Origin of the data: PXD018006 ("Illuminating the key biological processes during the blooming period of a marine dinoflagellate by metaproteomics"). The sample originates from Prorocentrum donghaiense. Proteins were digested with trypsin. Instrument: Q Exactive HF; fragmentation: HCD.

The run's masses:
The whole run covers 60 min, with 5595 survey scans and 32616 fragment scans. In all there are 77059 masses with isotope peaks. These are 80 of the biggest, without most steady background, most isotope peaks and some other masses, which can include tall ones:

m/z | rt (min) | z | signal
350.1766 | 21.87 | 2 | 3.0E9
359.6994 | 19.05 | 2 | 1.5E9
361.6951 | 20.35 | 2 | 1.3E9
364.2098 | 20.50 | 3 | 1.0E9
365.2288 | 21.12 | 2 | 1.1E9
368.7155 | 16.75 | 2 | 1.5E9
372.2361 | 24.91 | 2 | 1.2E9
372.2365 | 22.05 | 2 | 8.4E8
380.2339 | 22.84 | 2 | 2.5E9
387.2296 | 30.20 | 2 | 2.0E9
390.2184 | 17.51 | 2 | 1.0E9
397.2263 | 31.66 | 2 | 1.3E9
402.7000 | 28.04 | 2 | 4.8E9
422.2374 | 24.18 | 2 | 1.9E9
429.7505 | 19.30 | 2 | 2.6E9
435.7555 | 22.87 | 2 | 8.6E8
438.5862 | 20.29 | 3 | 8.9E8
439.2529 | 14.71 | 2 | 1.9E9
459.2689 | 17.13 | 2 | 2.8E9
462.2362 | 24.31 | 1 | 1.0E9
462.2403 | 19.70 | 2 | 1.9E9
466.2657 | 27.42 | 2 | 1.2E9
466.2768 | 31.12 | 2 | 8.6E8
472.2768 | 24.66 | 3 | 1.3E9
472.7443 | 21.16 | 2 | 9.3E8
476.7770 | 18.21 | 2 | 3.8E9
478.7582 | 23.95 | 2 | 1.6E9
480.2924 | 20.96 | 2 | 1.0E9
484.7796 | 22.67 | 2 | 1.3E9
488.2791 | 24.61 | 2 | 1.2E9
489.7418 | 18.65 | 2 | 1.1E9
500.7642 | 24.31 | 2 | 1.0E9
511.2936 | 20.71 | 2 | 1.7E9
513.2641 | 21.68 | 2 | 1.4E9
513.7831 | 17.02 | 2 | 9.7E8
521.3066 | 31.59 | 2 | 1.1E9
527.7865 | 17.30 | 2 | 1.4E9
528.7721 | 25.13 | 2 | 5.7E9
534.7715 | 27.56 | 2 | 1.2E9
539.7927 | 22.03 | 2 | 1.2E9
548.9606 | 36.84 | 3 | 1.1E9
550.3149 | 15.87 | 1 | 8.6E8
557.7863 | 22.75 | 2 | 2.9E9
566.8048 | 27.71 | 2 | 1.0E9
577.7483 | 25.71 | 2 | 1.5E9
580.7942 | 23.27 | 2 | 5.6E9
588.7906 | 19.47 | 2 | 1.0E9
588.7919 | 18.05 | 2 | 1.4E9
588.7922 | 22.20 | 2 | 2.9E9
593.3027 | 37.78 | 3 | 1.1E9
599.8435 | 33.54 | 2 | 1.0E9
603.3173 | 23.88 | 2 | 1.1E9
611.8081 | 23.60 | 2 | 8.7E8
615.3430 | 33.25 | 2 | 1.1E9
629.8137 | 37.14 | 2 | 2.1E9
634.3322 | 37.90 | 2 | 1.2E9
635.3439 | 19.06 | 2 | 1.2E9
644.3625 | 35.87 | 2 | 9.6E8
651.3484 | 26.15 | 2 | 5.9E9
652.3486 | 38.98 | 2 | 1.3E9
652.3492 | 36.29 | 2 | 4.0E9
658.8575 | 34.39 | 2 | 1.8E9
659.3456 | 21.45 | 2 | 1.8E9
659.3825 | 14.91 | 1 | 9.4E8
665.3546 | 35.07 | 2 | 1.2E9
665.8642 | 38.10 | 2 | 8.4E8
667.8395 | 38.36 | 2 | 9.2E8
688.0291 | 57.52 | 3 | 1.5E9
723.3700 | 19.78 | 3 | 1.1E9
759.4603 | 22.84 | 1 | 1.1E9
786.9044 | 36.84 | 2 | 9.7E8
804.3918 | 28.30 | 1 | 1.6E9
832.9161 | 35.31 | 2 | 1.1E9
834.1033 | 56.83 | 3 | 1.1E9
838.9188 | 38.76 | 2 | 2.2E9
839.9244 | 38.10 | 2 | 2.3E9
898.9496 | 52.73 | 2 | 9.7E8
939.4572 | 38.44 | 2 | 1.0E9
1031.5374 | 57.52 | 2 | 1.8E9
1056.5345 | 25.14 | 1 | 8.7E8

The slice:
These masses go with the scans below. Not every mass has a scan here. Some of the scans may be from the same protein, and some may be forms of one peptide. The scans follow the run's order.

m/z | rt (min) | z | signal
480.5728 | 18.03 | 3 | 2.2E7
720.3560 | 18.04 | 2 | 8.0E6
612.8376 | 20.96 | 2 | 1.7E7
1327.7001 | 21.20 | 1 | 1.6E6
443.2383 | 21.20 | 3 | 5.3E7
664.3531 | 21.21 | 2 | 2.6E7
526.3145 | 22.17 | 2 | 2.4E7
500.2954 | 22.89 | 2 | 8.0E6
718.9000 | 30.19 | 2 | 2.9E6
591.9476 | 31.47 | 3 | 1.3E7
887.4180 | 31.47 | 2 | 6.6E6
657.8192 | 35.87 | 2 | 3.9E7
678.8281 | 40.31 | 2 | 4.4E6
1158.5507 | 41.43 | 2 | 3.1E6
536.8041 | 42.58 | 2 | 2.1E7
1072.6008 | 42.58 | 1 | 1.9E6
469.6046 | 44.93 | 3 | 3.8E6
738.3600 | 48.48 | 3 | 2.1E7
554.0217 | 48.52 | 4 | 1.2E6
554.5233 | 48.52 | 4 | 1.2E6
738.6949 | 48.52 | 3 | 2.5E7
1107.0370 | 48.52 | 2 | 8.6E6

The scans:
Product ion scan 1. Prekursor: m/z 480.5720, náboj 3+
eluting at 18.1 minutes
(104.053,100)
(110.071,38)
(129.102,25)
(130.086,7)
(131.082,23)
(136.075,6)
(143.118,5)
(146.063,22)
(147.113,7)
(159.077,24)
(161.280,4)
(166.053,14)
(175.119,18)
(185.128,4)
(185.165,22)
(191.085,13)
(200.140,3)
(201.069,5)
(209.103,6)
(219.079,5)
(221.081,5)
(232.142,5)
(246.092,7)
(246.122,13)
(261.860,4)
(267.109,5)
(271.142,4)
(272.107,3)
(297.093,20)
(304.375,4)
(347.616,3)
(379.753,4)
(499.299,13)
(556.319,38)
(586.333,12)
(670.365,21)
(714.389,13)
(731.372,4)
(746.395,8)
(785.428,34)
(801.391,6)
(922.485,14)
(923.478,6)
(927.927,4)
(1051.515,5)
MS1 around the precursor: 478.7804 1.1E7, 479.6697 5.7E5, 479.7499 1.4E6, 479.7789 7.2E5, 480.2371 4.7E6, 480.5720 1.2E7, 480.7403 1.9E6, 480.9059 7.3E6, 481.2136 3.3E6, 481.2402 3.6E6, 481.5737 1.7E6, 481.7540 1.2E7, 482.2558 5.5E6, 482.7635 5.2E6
Hits:
- MSAVEHAQSPINR (prob. 0.99)
Protein: TauD/TfdA-like domain-containing protein (PCOR1329_LOCUS13097, A0ABN9QQ24, Prorocentrum cordatum)
Annotated peaks: 175.119 = y1; 499.299 = y4; 586.333 = y5; 714.389 = y6; 785.428 = y7; 922.485 = y8; 219.079 = b2; 201.069 = b2-18; 272.107 = b3-18; 191.085 = a2; 131.082 = internal-SA-28; 159.077 = internal-SA; 209.103 = internal-HA; 267.109 = internal-EH; 104.053 = immonium M; 110.071 = immonium H

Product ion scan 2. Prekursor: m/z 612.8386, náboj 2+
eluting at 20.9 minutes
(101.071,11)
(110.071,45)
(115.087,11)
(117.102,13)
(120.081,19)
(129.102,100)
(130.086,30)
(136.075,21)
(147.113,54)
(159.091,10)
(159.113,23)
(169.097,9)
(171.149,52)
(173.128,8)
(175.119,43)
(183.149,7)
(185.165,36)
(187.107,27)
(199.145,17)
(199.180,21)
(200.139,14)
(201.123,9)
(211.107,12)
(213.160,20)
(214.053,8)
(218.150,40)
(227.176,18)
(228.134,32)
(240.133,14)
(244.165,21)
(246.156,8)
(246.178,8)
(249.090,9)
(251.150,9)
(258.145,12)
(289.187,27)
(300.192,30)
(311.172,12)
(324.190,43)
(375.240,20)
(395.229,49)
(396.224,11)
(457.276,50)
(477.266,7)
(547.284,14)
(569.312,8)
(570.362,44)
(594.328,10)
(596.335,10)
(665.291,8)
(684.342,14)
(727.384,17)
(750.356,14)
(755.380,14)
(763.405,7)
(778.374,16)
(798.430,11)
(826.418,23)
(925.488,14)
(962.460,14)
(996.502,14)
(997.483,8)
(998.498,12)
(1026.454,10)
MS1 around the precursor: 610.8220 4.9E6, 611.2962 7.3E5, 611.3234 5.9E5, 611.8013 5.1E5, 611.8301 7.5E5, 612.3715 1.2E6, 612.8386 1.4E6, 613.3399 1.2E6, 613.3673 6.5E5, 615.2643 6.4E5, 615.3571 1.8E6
Hits:
- SVLVAAHGN(+0.98)SLR (prob. 0.95)
Protein: phosphoglycerate mutase (2,3-diphosphoglycerate-dependent) (PCOR1329_LOCUS76155, A0ABN9XF13, Prorocentrum cordatum)
Annotated peaks: 175.119 = y1; 547.284 = y5; 684.342 = y6; 755.380 = y7; 826.418 = y8; 925.488 = y9; 187.107 = b2; 300.192 = b3; 169.097 = b2-18; 159.113 = a2; 110.071 = immonium H

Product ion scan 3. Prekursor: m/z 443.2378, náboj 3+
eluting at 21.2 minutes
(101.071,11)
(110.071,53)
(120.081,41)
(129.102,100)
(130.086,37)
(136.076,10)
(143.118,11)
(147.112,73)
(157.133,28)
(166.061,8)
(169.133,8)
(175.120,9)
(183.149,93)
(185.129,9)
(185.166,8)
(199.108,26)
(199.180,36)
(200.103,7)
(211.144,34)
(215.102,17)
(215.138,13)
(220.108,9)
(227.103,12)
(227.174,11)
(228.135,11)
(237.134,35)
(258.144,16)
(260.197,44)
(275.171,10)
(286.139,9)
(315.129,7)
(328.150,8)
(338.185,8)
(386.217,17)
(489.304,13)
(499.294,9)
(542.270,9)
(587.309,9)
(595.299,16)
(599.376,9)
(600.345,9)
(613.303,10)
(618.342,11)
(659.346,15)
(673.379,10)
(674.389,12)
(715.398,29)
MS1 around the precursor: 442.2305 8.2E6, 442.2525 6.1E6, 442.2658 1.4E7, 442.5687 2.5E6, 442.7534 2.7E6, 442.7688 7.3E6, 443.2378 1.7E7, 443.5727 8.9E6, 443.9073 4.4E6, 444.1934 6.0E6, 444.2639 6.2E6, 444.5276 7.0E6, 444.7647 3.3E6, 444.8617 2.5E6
Hits:
- VHTFGAPETLQK (prob. 0.99)
Protein: Branched-chain-amino-acid transaminase (PCOR1329_LOCUS11656, A0ABN9QG74, Prorocentrum cordatum)
Annotated peaks: 147.112 = y1; 275.171 = y2; 489.304 = y4; 618.342 = y5; 715.398 = y6; 237.134 = b2; 338.185 = b3; 542.270 = b5; 613.303 = b6; 129.102 = y1-18; 130.086 = y1-17; 258.144 = y2-17; 595.299 = b6-18; 328.150 = internal-PET; 101.071 = immonium Q; 110.071 = immonium H; 120.081 = immonium F

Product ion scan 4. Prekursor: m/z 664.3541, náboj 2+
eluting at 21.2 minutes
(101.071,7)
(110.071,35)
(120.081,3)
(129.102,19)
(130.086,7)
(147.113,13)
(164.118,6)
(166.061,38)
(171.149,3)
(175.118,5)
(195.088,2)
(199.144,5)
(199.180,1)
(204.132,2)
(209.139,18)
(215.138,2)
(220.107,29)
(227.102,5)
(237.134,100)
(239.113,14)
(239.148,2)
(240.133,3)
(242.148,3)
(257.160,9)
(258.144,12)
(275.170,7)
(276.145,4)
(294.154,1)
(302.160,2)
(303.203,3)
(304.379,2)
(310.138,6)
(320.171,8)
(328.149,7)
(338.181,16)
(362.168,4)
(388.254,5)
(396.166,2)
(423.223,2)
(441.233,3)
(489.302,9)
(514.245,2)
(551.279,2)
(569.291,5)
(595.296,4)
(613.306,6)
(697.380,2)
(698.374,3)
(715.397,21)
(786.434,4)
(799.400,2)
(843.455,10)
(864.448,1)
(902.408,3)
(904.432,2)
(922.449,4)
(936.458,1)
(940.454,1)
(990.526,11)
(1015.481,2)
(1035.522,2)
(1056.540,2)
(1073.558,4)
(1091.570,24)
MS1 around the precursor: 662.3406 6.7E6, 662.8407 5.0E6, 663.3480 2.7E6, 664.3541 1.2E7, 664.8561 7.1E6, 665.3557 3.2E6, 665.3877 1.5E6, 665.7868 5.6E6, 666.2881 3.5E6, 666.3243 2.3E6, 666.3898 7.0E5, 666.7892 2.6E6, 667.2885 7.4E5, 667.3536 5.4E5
The same neutral mass as scan 3, in a different charge state and at about the same time. Recurring here: that scan's b2, b3, b6, y1, y2, y4 and y6.
Hits:
- VHTFGAPETLQK (prob. 0.99)
Protein: Branched-chain-amino-acid transaminase (PCOR1329_LOCUS11656, A0ABN9QG74, Prorocentrum cordatum)
Annotated peaks: 147.113 = y1; 275.170 = y2; 388.254 = y3; 489.302 = y4; 715.397 = y6; 786.434 = y7; 843.455 = y8; 990.526 = y9; 1091.570 = y10; 237.134 = b2; 338.181 = b3; 613.306 = b6; 940.454 = b9; 129.102 = y1-18; 130.086 = y1-17; 257.160 = y2-18; 258.144 = y2-17; 697.380 = y6-18; 698.374 = y6-17; 1073.558 = y10-18; 320.171 = b3-18; 595.296 = b6-18; 922.449 = b9-18; 1035.522 = b10-18; 209.139 = a2; 215.138 = internal-TL; 227.102 = internal-PE; 239.113 = internal-HT; 242.148 = internal-LQ; 310.138 = internal-PET-18; 328.149 = internal-PET; 441.233 = internal-PETL; 569.291 = internal-PETLQ; 101.071 = immonium Q; 110.071 = immonium H; 120.081 = immonium F

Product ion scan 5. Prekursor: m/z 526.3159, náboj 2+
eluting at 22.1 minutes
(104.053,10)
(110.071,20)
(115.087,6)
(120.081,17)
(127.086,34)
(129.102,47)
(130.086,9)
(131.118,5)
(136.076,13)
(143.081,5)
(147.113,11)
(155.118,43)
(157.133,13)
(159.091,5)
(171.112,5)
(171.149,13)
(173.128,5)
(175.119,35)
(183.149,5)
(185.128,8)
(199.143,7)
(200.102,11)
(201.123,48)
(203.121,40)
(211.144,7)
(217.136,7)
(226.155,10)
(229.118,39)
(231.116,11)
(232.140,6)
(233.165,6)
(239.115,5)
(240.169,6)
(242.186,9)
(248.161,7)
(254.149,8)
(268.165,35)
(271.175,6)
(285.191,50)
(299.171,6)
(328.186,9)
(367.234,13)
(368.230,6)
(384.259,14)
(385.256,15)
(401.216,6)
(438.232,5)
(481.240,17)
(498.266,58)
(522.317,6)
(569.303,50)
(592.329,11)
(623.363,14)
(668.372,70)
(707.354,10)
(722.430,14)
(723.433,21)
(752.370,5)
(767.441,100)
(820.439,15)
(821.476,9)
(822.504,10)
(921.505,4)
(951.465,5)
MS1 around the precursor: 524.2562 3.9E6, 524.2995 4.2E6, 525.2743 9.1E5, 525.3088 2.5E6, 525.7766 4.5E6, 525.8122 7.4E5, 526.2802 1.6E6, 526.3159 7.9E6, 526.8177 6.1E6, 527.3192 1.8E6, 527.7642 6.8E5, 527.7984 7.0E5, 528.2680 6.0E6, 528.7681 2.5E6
Hits:
- IK(+43.01)VVAPPER (prob. 0.65)
- (+43.01)-IKVVAPPER (prob. 0.25)
Protein: Actin (PCOR1329_LOCUS68338, A0ABN9WKX6, Prorocentrum cordatum)
Annotated peaks (top candidate): 175.119 = y1; 401.216 = y3; 498.266 = y4; 569.303 = y5; 668.372 = y6; 767.441 = y7; 285.191 = b2; 384.259 = b3; 481.240 = y4-17; 268.165 = b2-17; 367.234 = b3-17; 233.165 = b4-18^2; 171.112 = internal-VA; 171.149 = internal-VV-28; 199.143 = internal-VV; 271.175 = internal-K(+43.01)V

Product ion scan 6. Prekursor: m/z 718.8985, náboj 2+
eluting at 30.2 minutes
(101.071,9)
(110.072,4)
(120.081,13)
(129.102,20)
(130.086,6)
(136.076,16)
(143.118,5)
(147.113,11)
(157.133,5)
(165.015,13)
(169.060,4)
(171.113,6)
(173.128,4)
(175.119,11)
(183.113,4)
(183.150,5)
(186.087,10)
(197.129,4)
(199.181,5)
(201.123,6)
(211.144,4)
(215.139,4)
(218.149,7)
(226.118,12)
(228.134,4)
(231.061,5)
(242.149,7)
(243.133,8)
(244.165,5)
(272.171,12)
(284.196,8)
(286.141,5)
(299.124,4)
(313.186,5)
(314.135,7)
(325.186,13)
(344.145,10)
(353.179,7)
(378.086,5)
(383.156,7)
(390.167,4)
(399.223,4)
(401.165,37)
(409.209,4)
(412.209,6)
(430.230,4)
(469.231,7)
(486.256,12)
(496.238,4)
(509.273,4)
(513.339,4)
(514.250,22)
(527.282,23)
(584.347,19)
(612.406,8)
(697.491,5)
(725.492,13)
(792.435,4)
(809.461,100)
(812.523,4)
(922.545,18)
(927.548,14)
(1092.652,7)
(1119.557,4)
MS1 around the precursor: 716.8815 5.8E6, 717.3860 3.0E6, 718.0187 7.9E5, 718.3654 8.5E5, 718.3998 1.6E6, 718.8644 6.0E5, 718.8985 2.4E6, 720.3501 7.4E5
Hits:
- DDLGLLPQPKDPK isolated at M+1 (prob. 0.99)
Protein: phosphoglycerate mutase (2,3-diphosphoglycerate-dependent) (PCOR1329_LOCUS76155, A0ABN9XF13, Prorocentrum cordatum)
Annotated peaks: 147.113 = y1; 244.165 = y2; 584.347 = y5; 809.461 = y7; 922.545 = y8; 1092.652 = y10; 231.061 = b2; 344.145 = b3; 401.165 = b4; 514.250 = b5; 129.102 = y1-18; 130.086 = y1-17; 383.156 = b4-18; 496.238 = b5-18; 486.256 = a5; 143.118 = internal-LG-28; 171.113 = internal-LG; 183.150 = internal-LP-28; 211.144 = internal-LP; 226.118 = internal-PQ; 284.196 = internal-LGL; 286.141 = internal-DLG; 399.223 = internal-DLGL; 101.071 = immonium Q

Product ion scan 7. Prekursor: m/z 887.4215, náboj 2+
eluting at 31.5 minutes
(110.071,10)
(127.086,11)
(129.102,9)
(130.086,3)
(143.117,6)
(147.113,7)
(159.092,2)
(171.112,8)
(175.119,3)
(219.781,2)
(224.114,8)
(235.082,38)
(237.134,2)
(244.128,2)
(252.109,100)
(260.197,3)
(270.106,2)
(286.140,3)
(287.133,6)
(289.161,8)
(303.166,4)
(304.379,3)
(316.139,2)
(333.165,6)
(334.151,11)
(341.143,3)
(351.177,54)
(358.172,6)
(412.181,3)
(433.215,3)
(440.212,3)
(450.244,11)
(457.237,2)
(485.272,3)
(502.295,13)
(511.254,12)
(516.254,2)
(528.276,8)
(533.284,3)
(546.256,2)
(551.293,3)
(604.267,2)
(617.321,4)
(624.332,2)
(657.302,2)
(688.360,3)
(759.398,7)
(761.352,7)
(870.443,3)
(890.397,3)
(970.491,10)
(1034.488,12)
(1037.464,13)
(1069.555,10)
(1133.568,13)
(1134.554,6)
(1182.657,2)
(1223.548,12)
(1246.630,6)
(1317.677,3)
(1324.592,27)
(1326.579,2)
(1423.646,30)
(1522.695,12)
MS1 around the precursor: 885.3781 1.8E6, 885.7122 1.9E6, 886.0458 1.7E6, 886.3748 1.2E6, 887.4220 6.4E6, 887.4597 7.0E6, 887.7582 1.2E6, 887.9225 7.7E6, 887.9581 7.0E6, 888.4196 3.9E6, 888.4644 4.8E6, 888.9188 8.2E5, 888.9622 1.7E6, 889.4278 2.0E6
Hits:
- NHVVTWFESQGAENR (prob. 0.99)
Protein: TauD/TfdA-like domain-containing protein (PCOR1329_LOCUS13097, A0ABN9QQ24, Prorocentrum cordatum)
Annotated peaks: 175.119 = y1; 289.161 = y2; 546.256 = y5; 761.352 = y7; 890.397 = y8; 1037.464 = y9; 1223.548 = y10; 1324.592 = y11; 1423.646 = y12; 252.109 = b2; 351.177 = b3; 450.244 = b4; 551.293 = b5; 235.082 = b2-17; 333.165 = b3-18; 334.151 = b3-17; 433.215 = b4-17; 533.284 = b5-18; 224.114 = a2; 237.134 = internal-HV; 110.071 = immonium H; 159.092 = immonium W

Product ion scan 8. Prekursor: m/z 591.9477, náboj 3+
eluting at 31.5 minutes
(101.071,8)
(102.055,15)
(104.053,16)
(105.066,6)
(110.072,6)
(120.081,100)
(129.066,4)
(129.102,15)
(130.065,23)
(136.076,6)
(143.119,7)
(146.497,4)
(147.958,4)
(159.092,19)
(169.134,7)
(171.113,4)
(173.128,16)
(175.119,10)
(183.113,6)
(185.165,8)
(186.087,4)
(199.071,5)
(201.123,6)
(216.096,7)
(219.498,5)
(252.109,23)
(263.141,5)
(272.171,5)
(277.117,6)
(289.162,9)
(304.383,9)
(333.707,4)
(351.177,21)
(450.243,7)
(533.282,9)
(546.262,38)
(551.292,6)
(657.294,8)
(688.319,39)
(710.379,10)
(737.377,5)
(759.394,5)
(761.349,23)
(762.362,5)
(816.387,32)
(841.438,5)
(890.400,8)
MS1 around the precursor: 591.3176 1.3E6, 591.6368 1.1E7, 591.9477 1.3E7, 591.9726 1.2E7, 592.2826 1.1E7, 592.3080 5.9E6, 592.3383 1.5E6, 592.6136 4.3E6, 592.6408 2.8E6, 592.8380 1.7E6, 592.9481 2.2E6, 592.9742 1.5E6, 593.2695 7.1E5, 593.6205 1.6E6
The same neutral mass as scan 7, in a different charge state and at about the same time. The peaks in common include that scan's b3, b4, b5, y1, y2, y5, y7 and y8.
Hits:
- NHVVTWFESQGAENR (prob. 0.99)
Protein: TauD/TfdA-like domain-containing protein (PCOR1329_LOCUS13097, A0ABN9QQ24, Prorocentrum cordatum)
Annotated peaks: 175.119 = y1; 289.162 = y2; 546.262 = y5; 761.349 = y7; 890.400 = y8; 252.109 = b2; 351.177 = b3; 450.243 = b4; 551.292 = b5; 737.377 = b6; 657.294 = y6-17; 533.282 = b5-18; 129.066 = internal-GA; 173.128 = internal-VT-28; 183.113 = internal-VT-18; 186.087 = internal-QG; 201.123 = internal-VT; 216.096 = internal-SQ; 277.117 = internal-FE; 101.071 = immonium Q; 102.055 = immonium E; 110.072 = immonium H; 120.081 = immonium F; 159.092 = immonium W

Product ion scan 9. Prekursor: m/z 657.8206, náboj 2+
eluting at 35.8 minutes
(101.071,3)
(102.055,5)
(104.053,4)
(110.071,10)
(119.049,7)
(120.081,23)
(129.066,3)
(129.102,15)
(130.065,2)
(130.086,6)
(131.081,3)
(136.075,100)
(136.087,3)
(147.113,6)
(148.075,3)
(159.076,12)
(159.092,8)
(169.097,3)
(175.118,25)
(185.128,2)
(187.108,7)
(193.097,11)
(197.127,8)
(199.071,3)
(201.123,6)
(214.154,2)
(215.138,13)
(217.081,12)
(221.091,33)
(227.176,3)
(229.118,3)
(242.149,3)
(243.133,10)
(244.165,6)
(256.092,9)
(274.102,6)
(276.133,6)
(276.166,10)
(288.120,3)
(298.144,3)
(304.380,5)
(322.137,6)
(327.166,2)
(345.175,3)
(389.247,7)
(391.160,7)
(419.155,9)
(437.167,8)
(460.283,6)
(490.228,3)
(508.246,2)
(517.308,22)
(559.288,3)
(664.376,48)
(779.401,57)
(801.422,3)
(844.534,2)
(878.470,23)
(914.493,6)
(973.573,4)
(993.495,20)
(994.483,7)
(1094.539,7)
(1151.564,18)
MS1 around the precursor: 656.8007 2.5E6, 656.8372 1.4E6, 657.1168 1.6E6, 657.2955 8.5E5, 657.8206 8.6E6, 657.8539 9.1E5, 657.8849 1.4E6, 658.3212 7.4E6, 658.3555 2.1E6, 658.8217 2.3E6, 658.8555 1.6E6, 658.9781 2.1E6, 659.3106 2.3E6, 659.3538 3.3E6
Hits:
- YGTDVDFGALTR (prob. 0.99)
Protein: Malate dehydrogenase (quinone) (PCOR1329_LOCUS59276, A0ABN9VLV4, Prorocentrum cordatum)
Annotated peaks: 175.118 = y1; 276.166 = y2; 389.247 = y3; 460.283 = y4; 517.308 = y5; 664.376 = y6; 779.401 = y7; 878.470 = y8; 993.495 = y9; 1094.539 = y10; 1151.564 = y11; 221.091 = b2; 322.137 = b3; 437.167 = b4; 419.155 = b4-18; 193.097 = a2; 101.071 = internal-GA-28; 129.066 = internal-GA; 131.081 = internal-GT-28; 159.076 = internal-GT; 185.128 = internal-AL; 197.127 = internal-LT-18; 199.071 = internal-TD-18; 215.138 = internal-LT; 217.081 = internal-TD; 242.149 = internal-GAL; 256.092 = internal-GTD-18; 274.102 = internal-GTD; 276.133 = internal-FGA; 391.160 = internal-DFGA; 120.081 = immonium F; 136.075 = immonium Y

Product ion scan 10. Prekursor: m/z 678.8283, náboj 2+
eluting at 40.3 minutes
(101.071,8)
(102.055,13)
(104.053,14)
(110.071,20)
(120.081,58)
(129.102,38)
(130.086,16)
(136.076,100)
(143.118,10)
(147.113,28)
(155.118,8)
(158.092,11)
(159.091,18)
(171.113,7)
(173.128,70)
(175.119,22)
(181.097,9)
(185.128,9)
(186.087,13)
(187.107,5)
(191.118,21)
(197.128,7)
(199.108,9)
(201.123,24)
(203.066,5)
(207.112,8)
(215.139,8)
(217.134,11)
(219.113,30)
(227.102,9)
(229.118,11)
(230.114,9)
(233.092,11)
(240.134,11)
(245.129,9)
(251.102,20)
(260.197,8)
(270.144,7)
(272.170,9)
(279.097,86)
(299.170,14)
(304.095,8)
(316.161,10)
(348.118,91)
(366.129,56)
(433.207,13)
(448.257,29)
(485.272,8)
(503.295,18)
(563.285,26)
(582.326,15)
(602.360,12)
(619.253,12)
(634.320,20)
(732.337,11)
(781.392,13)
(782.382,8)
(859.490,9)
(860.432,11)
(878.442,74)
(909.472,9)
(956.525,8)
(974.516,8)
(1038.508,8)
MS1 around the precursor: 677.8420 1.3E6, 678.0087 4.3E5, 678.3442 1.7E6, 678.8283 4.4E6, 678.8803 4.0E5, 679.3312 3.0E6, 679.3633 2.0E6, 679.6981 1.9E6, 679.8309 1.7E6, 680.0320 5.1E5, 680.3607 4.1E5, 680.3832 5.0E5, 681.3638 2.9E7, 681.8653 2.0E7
Hits:
- YDSIPFAN(+0.98)GMIK (prob. 0.99)
Protein: phosphoglycerate mutase (2,3-diphosphoglycerate-dependent) (PCOR1329_LOCUS76155, A0ABN9XF13, Prorocentrum cordatum)
Annotated peaks: 147.113 = y1; 260.197 = y2; 448.257 = y4; 563.285 = y5; 634.320 = y6; 781.392 = y7; 878.442 = y8; 279.097 = b2; 366.129 = b3; 129.102 = y1-18; 130.086 = y1-17; 348.118 = b3-18; 251.102 = a2; 173.128 = internal-SI-28; 191.118 = internal-FA-28; 201.123 = internal-SI; 203.066 = internal-DS; 217.134 = internal-PF-28; 219.113 = internal-FA; 245.129 = internal-PF; 304.095 = internal-N(+0.98)GM; 619.253 = internal-PFAN(+0.98)GM; 104.053 = immonium M; 120.081 = immonium F; 136.076 = immonium Y

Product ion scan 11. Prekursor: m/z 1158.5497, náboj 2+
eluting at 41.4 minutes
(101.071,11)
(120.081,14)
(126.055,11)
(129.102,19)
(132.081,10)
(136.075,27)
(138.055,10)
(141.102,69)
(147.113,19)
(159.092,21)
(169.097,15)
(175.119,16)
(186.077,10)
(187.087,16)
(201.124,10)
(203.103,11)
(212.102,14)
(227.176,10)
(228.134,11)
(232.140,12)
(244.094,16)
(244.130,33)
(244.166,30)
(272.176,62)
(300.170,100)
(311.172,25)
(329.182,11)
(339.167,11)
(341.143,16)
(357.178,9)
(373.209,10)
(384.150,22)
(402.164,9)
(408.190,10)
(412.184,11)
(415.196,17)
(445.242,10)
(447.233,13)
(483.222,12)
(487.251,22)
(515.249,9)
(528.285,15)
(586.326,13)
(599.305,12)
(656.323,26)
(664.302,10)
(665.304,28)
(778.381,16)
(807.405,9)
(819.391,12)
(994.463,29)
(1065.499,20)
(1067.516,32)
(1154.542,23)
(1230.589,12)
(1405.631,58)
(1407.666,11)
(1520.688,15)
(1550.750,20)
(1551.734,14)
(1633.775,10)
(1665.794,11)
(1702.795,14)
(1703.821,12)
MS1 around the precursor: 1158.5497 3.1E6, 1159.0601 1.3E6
Hits:
- EGGISAVGGTGSIYTFYGPEEPK (prob. 0.99)
Protein: phosphoglycerate mutase (2,3-diphosphoglycerate-dependent) (PCOR1329_LOCUS76155, A0ABN9XF13, Prorocentrum cordatum)
Annotated peaks: 147.113 = y1; 244.166 = y2; 373.209 = y3; 599.305 = y5; 656.323 = y6; 819.391 = y7; 1067.516 = y9; 1230.589 = y10; 1702.795 = y16; 244.094 = b3; 357.178 = b4; 515.249 = b6; 129.102 = y1-18; 339.167 = b4-18; 329.182 = a4; 487.251 = a6; 228.134 = internal-GGI; 120.081 = immonium F; 136.075 = immonium Y

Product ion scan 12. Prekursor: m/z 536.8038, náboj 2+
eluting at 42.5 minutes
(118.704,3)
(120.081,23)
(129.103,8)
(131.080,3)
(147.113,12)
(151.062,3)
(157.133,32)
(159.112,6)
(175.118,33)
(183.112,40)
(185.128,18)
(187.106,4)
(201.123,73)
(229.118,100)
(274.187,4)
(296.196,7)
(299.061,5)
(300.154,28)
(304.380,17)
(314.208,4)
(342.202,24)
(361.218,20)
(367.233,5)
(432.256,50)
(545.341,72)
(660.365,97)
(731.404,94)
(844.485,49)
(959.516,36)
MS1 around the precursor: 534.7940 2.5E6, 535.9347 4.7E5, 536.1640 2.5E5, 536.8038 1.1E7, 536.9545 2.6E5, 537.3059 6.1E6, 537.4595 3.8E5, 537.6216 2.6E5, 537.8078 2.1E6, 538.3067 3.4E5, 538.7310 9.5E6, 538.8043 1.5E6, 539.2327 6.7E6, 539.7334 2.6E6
Hits:
- LDLADLASVR (prob. 0.99)
Protein: Protochlorophyllide reductase (PCOR1329_LOCUS4312, A0ABN9PUJ9, Prorocentrum cordatum)
Annotated peaks: 175.118 = y1; 274.187 = y2; 361.218 = y3; 432.256 = y4; 545.341 = y5; 660.365 = y6; 731.404 = y7; 844.485 = y8; 959.516 = y9; 229.118 = b2; 342.202 = b3; 201.123 = a2; 314.208 = a3; 157.133 = internal-LA-28; 159.112 = internal-SV-28; 185.128 = internal-LA; 187.106 = internal-SV; 300.154 = internal-DLA

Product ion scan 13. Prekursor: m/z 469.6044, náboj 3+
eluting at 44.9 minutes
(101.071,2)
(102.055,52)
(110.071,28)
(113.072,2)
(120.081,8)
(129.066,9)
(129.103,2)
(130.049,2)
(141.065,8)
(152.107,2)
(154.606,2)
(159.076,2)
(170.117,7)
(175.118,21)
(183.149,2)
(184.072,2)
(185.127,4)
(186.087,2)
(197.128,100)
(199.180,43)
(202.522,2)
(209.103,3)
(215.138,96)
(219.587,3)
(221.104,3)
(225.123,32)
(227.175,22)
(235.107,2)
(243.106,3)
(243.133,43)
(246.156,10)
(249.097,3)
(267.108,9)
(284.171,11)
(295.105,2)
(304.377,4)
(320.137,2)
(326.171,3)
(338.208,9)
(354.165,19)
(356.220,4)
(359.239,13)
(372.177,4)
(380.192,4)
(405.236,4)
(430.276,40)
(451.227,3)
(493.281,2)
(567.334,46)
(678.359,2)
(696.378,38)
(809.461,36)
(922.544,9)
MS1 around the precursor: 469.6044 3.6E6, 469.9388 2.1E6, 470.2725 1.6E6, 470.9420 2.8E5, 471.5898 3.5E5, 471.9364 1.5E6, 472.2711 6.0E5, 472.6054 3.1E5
Hits:
- ELELLLEHALAR (prob. 0.99)
Protein: Selenoprotein O (PCOR1329_LOCUS45659, A0ABN9U719, Prorocentrum cordatum)
Annotated peaks: 175.118 = y1; 246.156 = y2; 359.239 = y3; 430.276 = y4; 567.334 = y5; 284.171 = y5^2; 696.378 = y6; 809.461 = y7; 405.236 = y7^2; 922.544 = y8; 243.133 = b2; 372.177 = b3; 225.123 = b2-18; 354.165 = b3-18; 102.055 = a1; 215.138 = a2; 185.127 = internal-AL; 199.180 = internal-LL-28; 209.103 = internal-HA; 227.175 = internal-LL; 249.097 = internal-EH-18; 267.108 = internal-EH; 338.208 = internal-LEL-18; 356.220 = internal-LEL; 380.192 = internal-LEH; 451.227 = internal-LEHA; 110.071 = immonium H

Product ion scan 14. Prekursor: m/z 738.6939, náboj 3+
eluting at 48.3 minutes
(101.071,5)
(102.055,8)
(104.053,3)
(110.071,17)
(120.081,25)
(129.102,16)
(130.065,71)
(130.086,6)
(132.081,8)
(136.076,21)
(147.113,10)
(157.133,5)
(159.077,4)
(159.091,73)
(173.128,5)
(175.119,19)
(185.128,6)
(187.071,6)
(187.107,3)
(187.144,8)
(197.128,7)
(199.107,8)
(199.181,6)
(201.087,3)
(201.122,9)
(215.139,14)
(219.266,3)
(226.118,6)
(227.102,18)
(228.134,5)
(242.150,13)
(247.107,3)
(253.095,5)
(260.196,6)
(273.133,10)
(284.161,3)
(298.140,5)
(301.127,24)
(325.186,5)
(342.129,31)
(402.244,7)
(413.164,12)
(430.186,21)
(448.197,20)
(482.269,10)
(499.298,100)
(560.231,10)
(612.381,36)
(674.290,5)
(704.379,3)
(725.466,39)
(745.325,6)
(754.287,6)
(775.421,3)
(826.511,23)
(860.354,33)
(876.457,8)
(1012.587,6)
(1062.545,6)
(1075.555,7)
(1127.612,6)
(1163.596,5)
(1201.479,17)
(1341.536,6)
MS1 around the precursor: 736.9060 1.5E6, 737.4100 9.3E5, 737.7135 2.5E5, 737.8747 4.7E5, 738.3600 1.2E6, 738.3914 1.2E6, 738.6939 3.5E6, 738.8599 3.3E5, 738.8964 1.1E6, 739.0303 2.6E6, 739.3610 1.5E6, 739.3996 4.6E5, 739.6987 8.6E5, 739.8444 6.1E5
Hits:
- HYFPEADPEDWTLIPAGVR isolated at M+1 (prob. 0.99)
Protein: Malate dehydrogenase (quinone) (PCOR1329_LOCUS59276, A0ABN9VLV4, Prorocentrum cordatum)
Annotated peaks: 175.119 = y1; 402.244 = y4; 499.298 = y5; 612.381 = y6; 725.466 = y7; 826.511 = y8; 1012.587 = y9; 1127.612 = y10; 301.127 = b2; 448.197 = b3; 674.290 = b5; 745.325 = b6; 860.354 = b7; 1201.479 = b10; 482.269 = y5-17; 430.186 = b3-18; 159.077 = internal-AD-28; 187.071 = internal-AD; 187.144 = internal-TL-28; 197.128 = internal-TL-18; 199.107 = internal-PE-28; 201.087 = internal-EA; 215.139 = internal-TL; 226.118 = internal-PAG; 227.102 = internal-PE; 228.134 = internal-AGV; 298.140 = internal-PEA; 325.186 = internal-PAGV; 342.129 = internal-DPE; 413.164 = internal-PEAD; 102.055 = immonium E; 110.071 = immonium H; 120.081 = immonium F; 136.076 = immonium Y; 159.091 = immonium W

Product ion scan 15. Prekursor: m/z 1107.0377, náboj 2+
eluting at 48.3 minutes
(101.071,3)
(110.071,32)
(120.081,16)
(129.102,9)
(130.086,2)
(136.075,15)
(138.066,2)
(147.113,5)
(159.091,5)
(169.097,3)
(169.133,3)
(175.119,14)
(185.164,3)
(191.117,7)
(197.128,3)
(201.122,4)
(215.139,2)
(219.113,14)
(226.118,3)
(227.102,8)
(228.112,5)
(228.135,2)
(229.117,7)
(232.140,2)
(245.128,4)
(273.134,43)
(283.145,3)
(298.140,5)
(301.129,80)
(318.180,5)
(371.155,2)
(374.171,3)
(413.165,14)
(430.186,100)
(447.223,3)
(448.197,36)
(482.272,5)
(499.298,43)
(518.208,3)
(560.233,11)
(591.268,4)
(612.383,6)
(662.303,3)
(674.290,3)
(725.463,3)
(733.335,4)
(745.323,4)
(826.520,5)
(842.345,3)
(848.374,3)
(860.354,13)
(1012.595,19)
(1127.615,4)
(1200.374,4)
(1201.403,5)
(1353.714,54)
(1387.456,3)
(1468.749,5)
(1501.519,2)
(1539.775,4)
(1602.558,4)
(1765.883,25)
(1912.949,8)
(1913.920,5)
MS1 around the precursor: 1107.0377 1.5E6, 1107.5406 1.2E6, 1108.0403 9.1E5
Hits:
- HYFPEADPEDWTLIPAGVR (prob. 0.99)
Protein: Malate dehydrogenase (quinone) (PCOR1329_LOCUS59276, A0ABN9VLV4, Prorocentrum cordatum)
Annotated peaks: 175.119 = y1; 499.298 = y5; 612.383 = y6; 725.463 = y7; 826.520 = y8; 1012.595 = y9; 1127.615 = y10; 1353.714 = y12; 1468.749 = y13; 1539.775 = y14; 1765.883 = y16; 1912.949 = y17; 301.129 = b2; 448.197 = b3; 674.290 = b5; 745.323 = b6; 860.354 = b7; 482.272 = y5-17; 430.186 = b3-18; 842.345 = b7-18; 273.134 = a2; 169.097 = internal-PA; 197.128 = internal-TL-18; 215.139 = internal-TL; 226.118 = internal-PAG; 227.102 = internal-PE; 228.135 = internal-AGV; 245.128 = internal-FP; 298.140 = internal-PEA; 374.171 = internal-FPE; 413.165 = internal-PEAD; 110.071 = immonium H; 120.081 = immonium F; 136.075 = immonium Y; 159.091 = immonium W

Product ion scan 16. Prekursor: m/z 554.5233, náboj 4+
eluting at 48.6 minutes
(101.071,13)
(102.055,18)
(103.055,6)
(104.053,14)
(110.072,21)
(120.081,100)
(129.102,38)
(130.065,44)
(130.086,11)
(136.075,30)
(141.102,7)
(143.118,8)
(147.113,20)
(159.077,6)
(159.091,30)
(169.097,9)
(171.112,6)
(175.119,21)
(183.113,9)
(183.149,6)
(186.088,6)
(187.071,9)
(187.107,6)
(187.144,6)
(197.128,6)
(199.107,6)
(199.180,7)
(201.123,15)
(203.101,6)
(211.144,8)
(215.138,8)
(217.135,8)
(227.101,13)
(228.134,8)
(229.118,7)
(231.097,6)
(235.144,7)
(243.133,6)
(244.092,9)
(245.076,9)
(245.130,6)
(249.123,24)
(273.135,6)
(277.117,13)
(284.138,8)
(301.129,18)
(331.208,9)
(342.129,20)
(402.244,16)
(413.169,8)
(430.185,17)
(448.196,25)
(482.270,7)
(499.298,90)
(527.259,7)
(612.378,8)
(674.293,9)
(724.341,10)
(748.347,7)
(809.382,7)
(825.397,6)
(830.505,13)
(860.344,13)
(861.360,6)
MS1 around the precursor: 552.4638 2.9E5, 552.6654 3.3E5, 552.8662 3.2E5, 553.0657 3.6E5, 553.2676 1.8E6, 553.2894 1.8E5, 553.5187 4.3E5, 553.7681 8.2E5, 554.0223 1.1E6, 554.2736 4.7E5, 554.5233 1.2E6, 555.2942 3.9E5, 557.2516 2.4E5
Hits:
- HYFPEADPEDWTLIPAGVR isolated at M+2 (prob. 0.99)
Protein: Malate dehydrogenase (quinone) (PCOR1329_LOCUS59276, A0ABN9VLV4, Prorocentrum cordatum)
Annotated peaks: 175.119 = y1; 331.208 = y3; 402.244 = y4; 499.298 = y5; 612.378 = y6; 301.129 = b2; 448.196 = b3; 674.293 = b5; 860.344 = b7; 482.270 = y5-17; 430.185 = b3-18; 273.135 = a2; 141.102 = internal-PA-28; 159.077 = internal-AD-28; 169.097 = internal-PA; 183.149 = internal-IP-28; 187.071 = internal-AD; 187.144 = internal-TL-28; 197.128 = internal-TL-18; 199.107 = internal-PE-28; 211.144 = internal-IP; 215.138 = internal-TL; 227.101 = internal-PE; 228.134 = internal-AGV; 245.076 = internal-ED; 342.129 = internal-DPE; 102.055 = immonium E; 110.072 = immonium H; 120.081 = immonium F; 136.075 = immonium Y; 159.091 = immonium W

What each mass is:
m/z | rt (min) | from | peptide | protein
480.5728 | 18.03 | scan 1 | MSAVEHAQSPINR | TauD/TfdA-like domain-containing protein (A0ABN9QQ24)
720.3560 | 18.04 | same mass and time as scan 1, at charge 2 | MSAVEHAQSPINR | TauD/TfdA-like domain-containing protein (A0ABN9QQ24)
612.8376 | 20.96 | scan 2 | SVLVAAHGN(+0.98)SLR | phosphoglycerate mutase (2,3-diphosphoglycerate-dependent) (A0ABN9XF13)
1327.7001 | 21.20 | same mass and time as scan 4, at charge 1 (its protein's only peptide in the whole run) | VHTFGAPETLQK | Branched-chain-amino-acid transaminase (A0ABN9QG74) (rests on one peptide)
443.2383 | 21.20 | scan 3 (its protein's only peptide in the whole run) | VHTFGAPETLQK | Branched-chain-amino-acid transaminase (A0ABN9QG74) (rests on one peptide)
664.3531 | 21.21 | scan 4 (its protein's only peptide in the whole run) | VHTFGAPETLQK | Branched-chain-amino-acid transaminase (A0ABN9QG74) (rests on one peptide)
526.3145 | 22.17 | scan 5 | IK(+43.01)VVAPPER (site uncertain) | Actin (A0ABN9WKX6)
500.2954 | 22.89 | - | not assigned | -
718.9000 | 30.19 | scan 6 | DDLGLLPQPKDPK isolated at M+1 | phosphoglycerate mutase (2,3-diphosphoglycerate-dependent) (A0ABN9XF13)
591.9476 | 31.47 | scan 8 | NHVVTWFESQGAENR | TauD/TfdA-like domain-containing protein (A0ABN9QQ24)
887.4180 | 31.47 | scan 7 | NHVVTWFESQGAENR | TauD/TfdA-like domain-containing protein (A0ABN9QQ24)
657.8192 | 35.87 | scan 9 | YGTDVDFGALTR | Malate dehydrogenase (quinone) (A0ABN9VLV4)
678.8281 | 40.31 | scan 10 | YDSIPFAN(+0.98)GMIK | phosphoglycerate mutase (2,3-diphosphoglycerate-dependent) (A0ABN9XF13)
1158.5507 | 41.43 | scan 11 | EGGISAVGGTGSIYTFYGPEEPK | phosphoglycerate mutase (2,3-diphosphoglycerate-dependent) (A0ABN9XF13)
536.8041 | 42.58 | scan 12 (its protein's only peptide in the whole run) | LDLADLASVR | Protochlorophyllide reductase (A0ABN9PUJ9) (rests on one peptide)
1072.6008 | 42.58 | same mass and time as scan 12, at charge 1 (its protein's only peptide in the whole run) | LDLADLASVR | Protochlorophyllide reductase (A0ABN9PUJ9) (rests on one peptide)
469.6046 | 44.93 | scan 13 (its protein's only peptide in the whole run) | ELELLLEHALAR | Selenoprotein O (A0ABN9U719) (rests on one peptide)
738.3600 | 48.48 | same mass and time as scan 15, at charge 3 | HYFPEADPEDWTLIPAGVR | Malate dehydrogenase (quinone) (A0ABN9VLV4)
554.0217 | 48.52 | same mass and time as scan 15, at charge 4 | HYFPEADPEDWTLIPAGVR | Malate dehydrogenase (quinone) (A0ABN9VLV4)
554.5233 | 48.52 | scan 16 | HYFPEADPEDWTLIPAGVR isolated at M+2 | Malate dehydrogenase (quinone) (A0ABN9VLV4)
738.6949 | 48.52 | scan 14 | HYFPEADPEDWTLIPAGVR isolated at M+1 | Malate dehydrogenase (quinone) (A0ABN9VLV4)
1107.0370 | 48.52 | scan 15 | HYFPEADPEDWTLIPAGVR | Malate dehydrogenase (quinone) (A0ABN9VLV4)

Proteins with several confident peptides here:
- Scans 1, 7 and 8: 2 peptides of TauD/TfdA-like domain-containing protein (PCOR1329_LOCUS13097, A0ABN9QQ24, Prorocentrum cordatum). These scans cover residues 293-305 and 395-409 of its 440 residues.
- Scans 2, 6, 10 and 11: 4 peptides of phosphoglycerate mutase (2,3-diphosphoglycerate-dependent) (PCOR1329_LOCUS76155, A0ABN9XF13, Prorocentrum cordatum). These scans cover residues 305-327, 886-898, 925-936 and 1920-1931 of its 1992 residues.
- Scans 9, 14, 15 and 16: 2 peptides of Malate dehydrogenase (quinone) (PCOR1329_LOCUS59276, A0ABN9VLV4, Prorocentrum cordatum). These scans cover residues 97-108 and 298-316 of its 383 residues.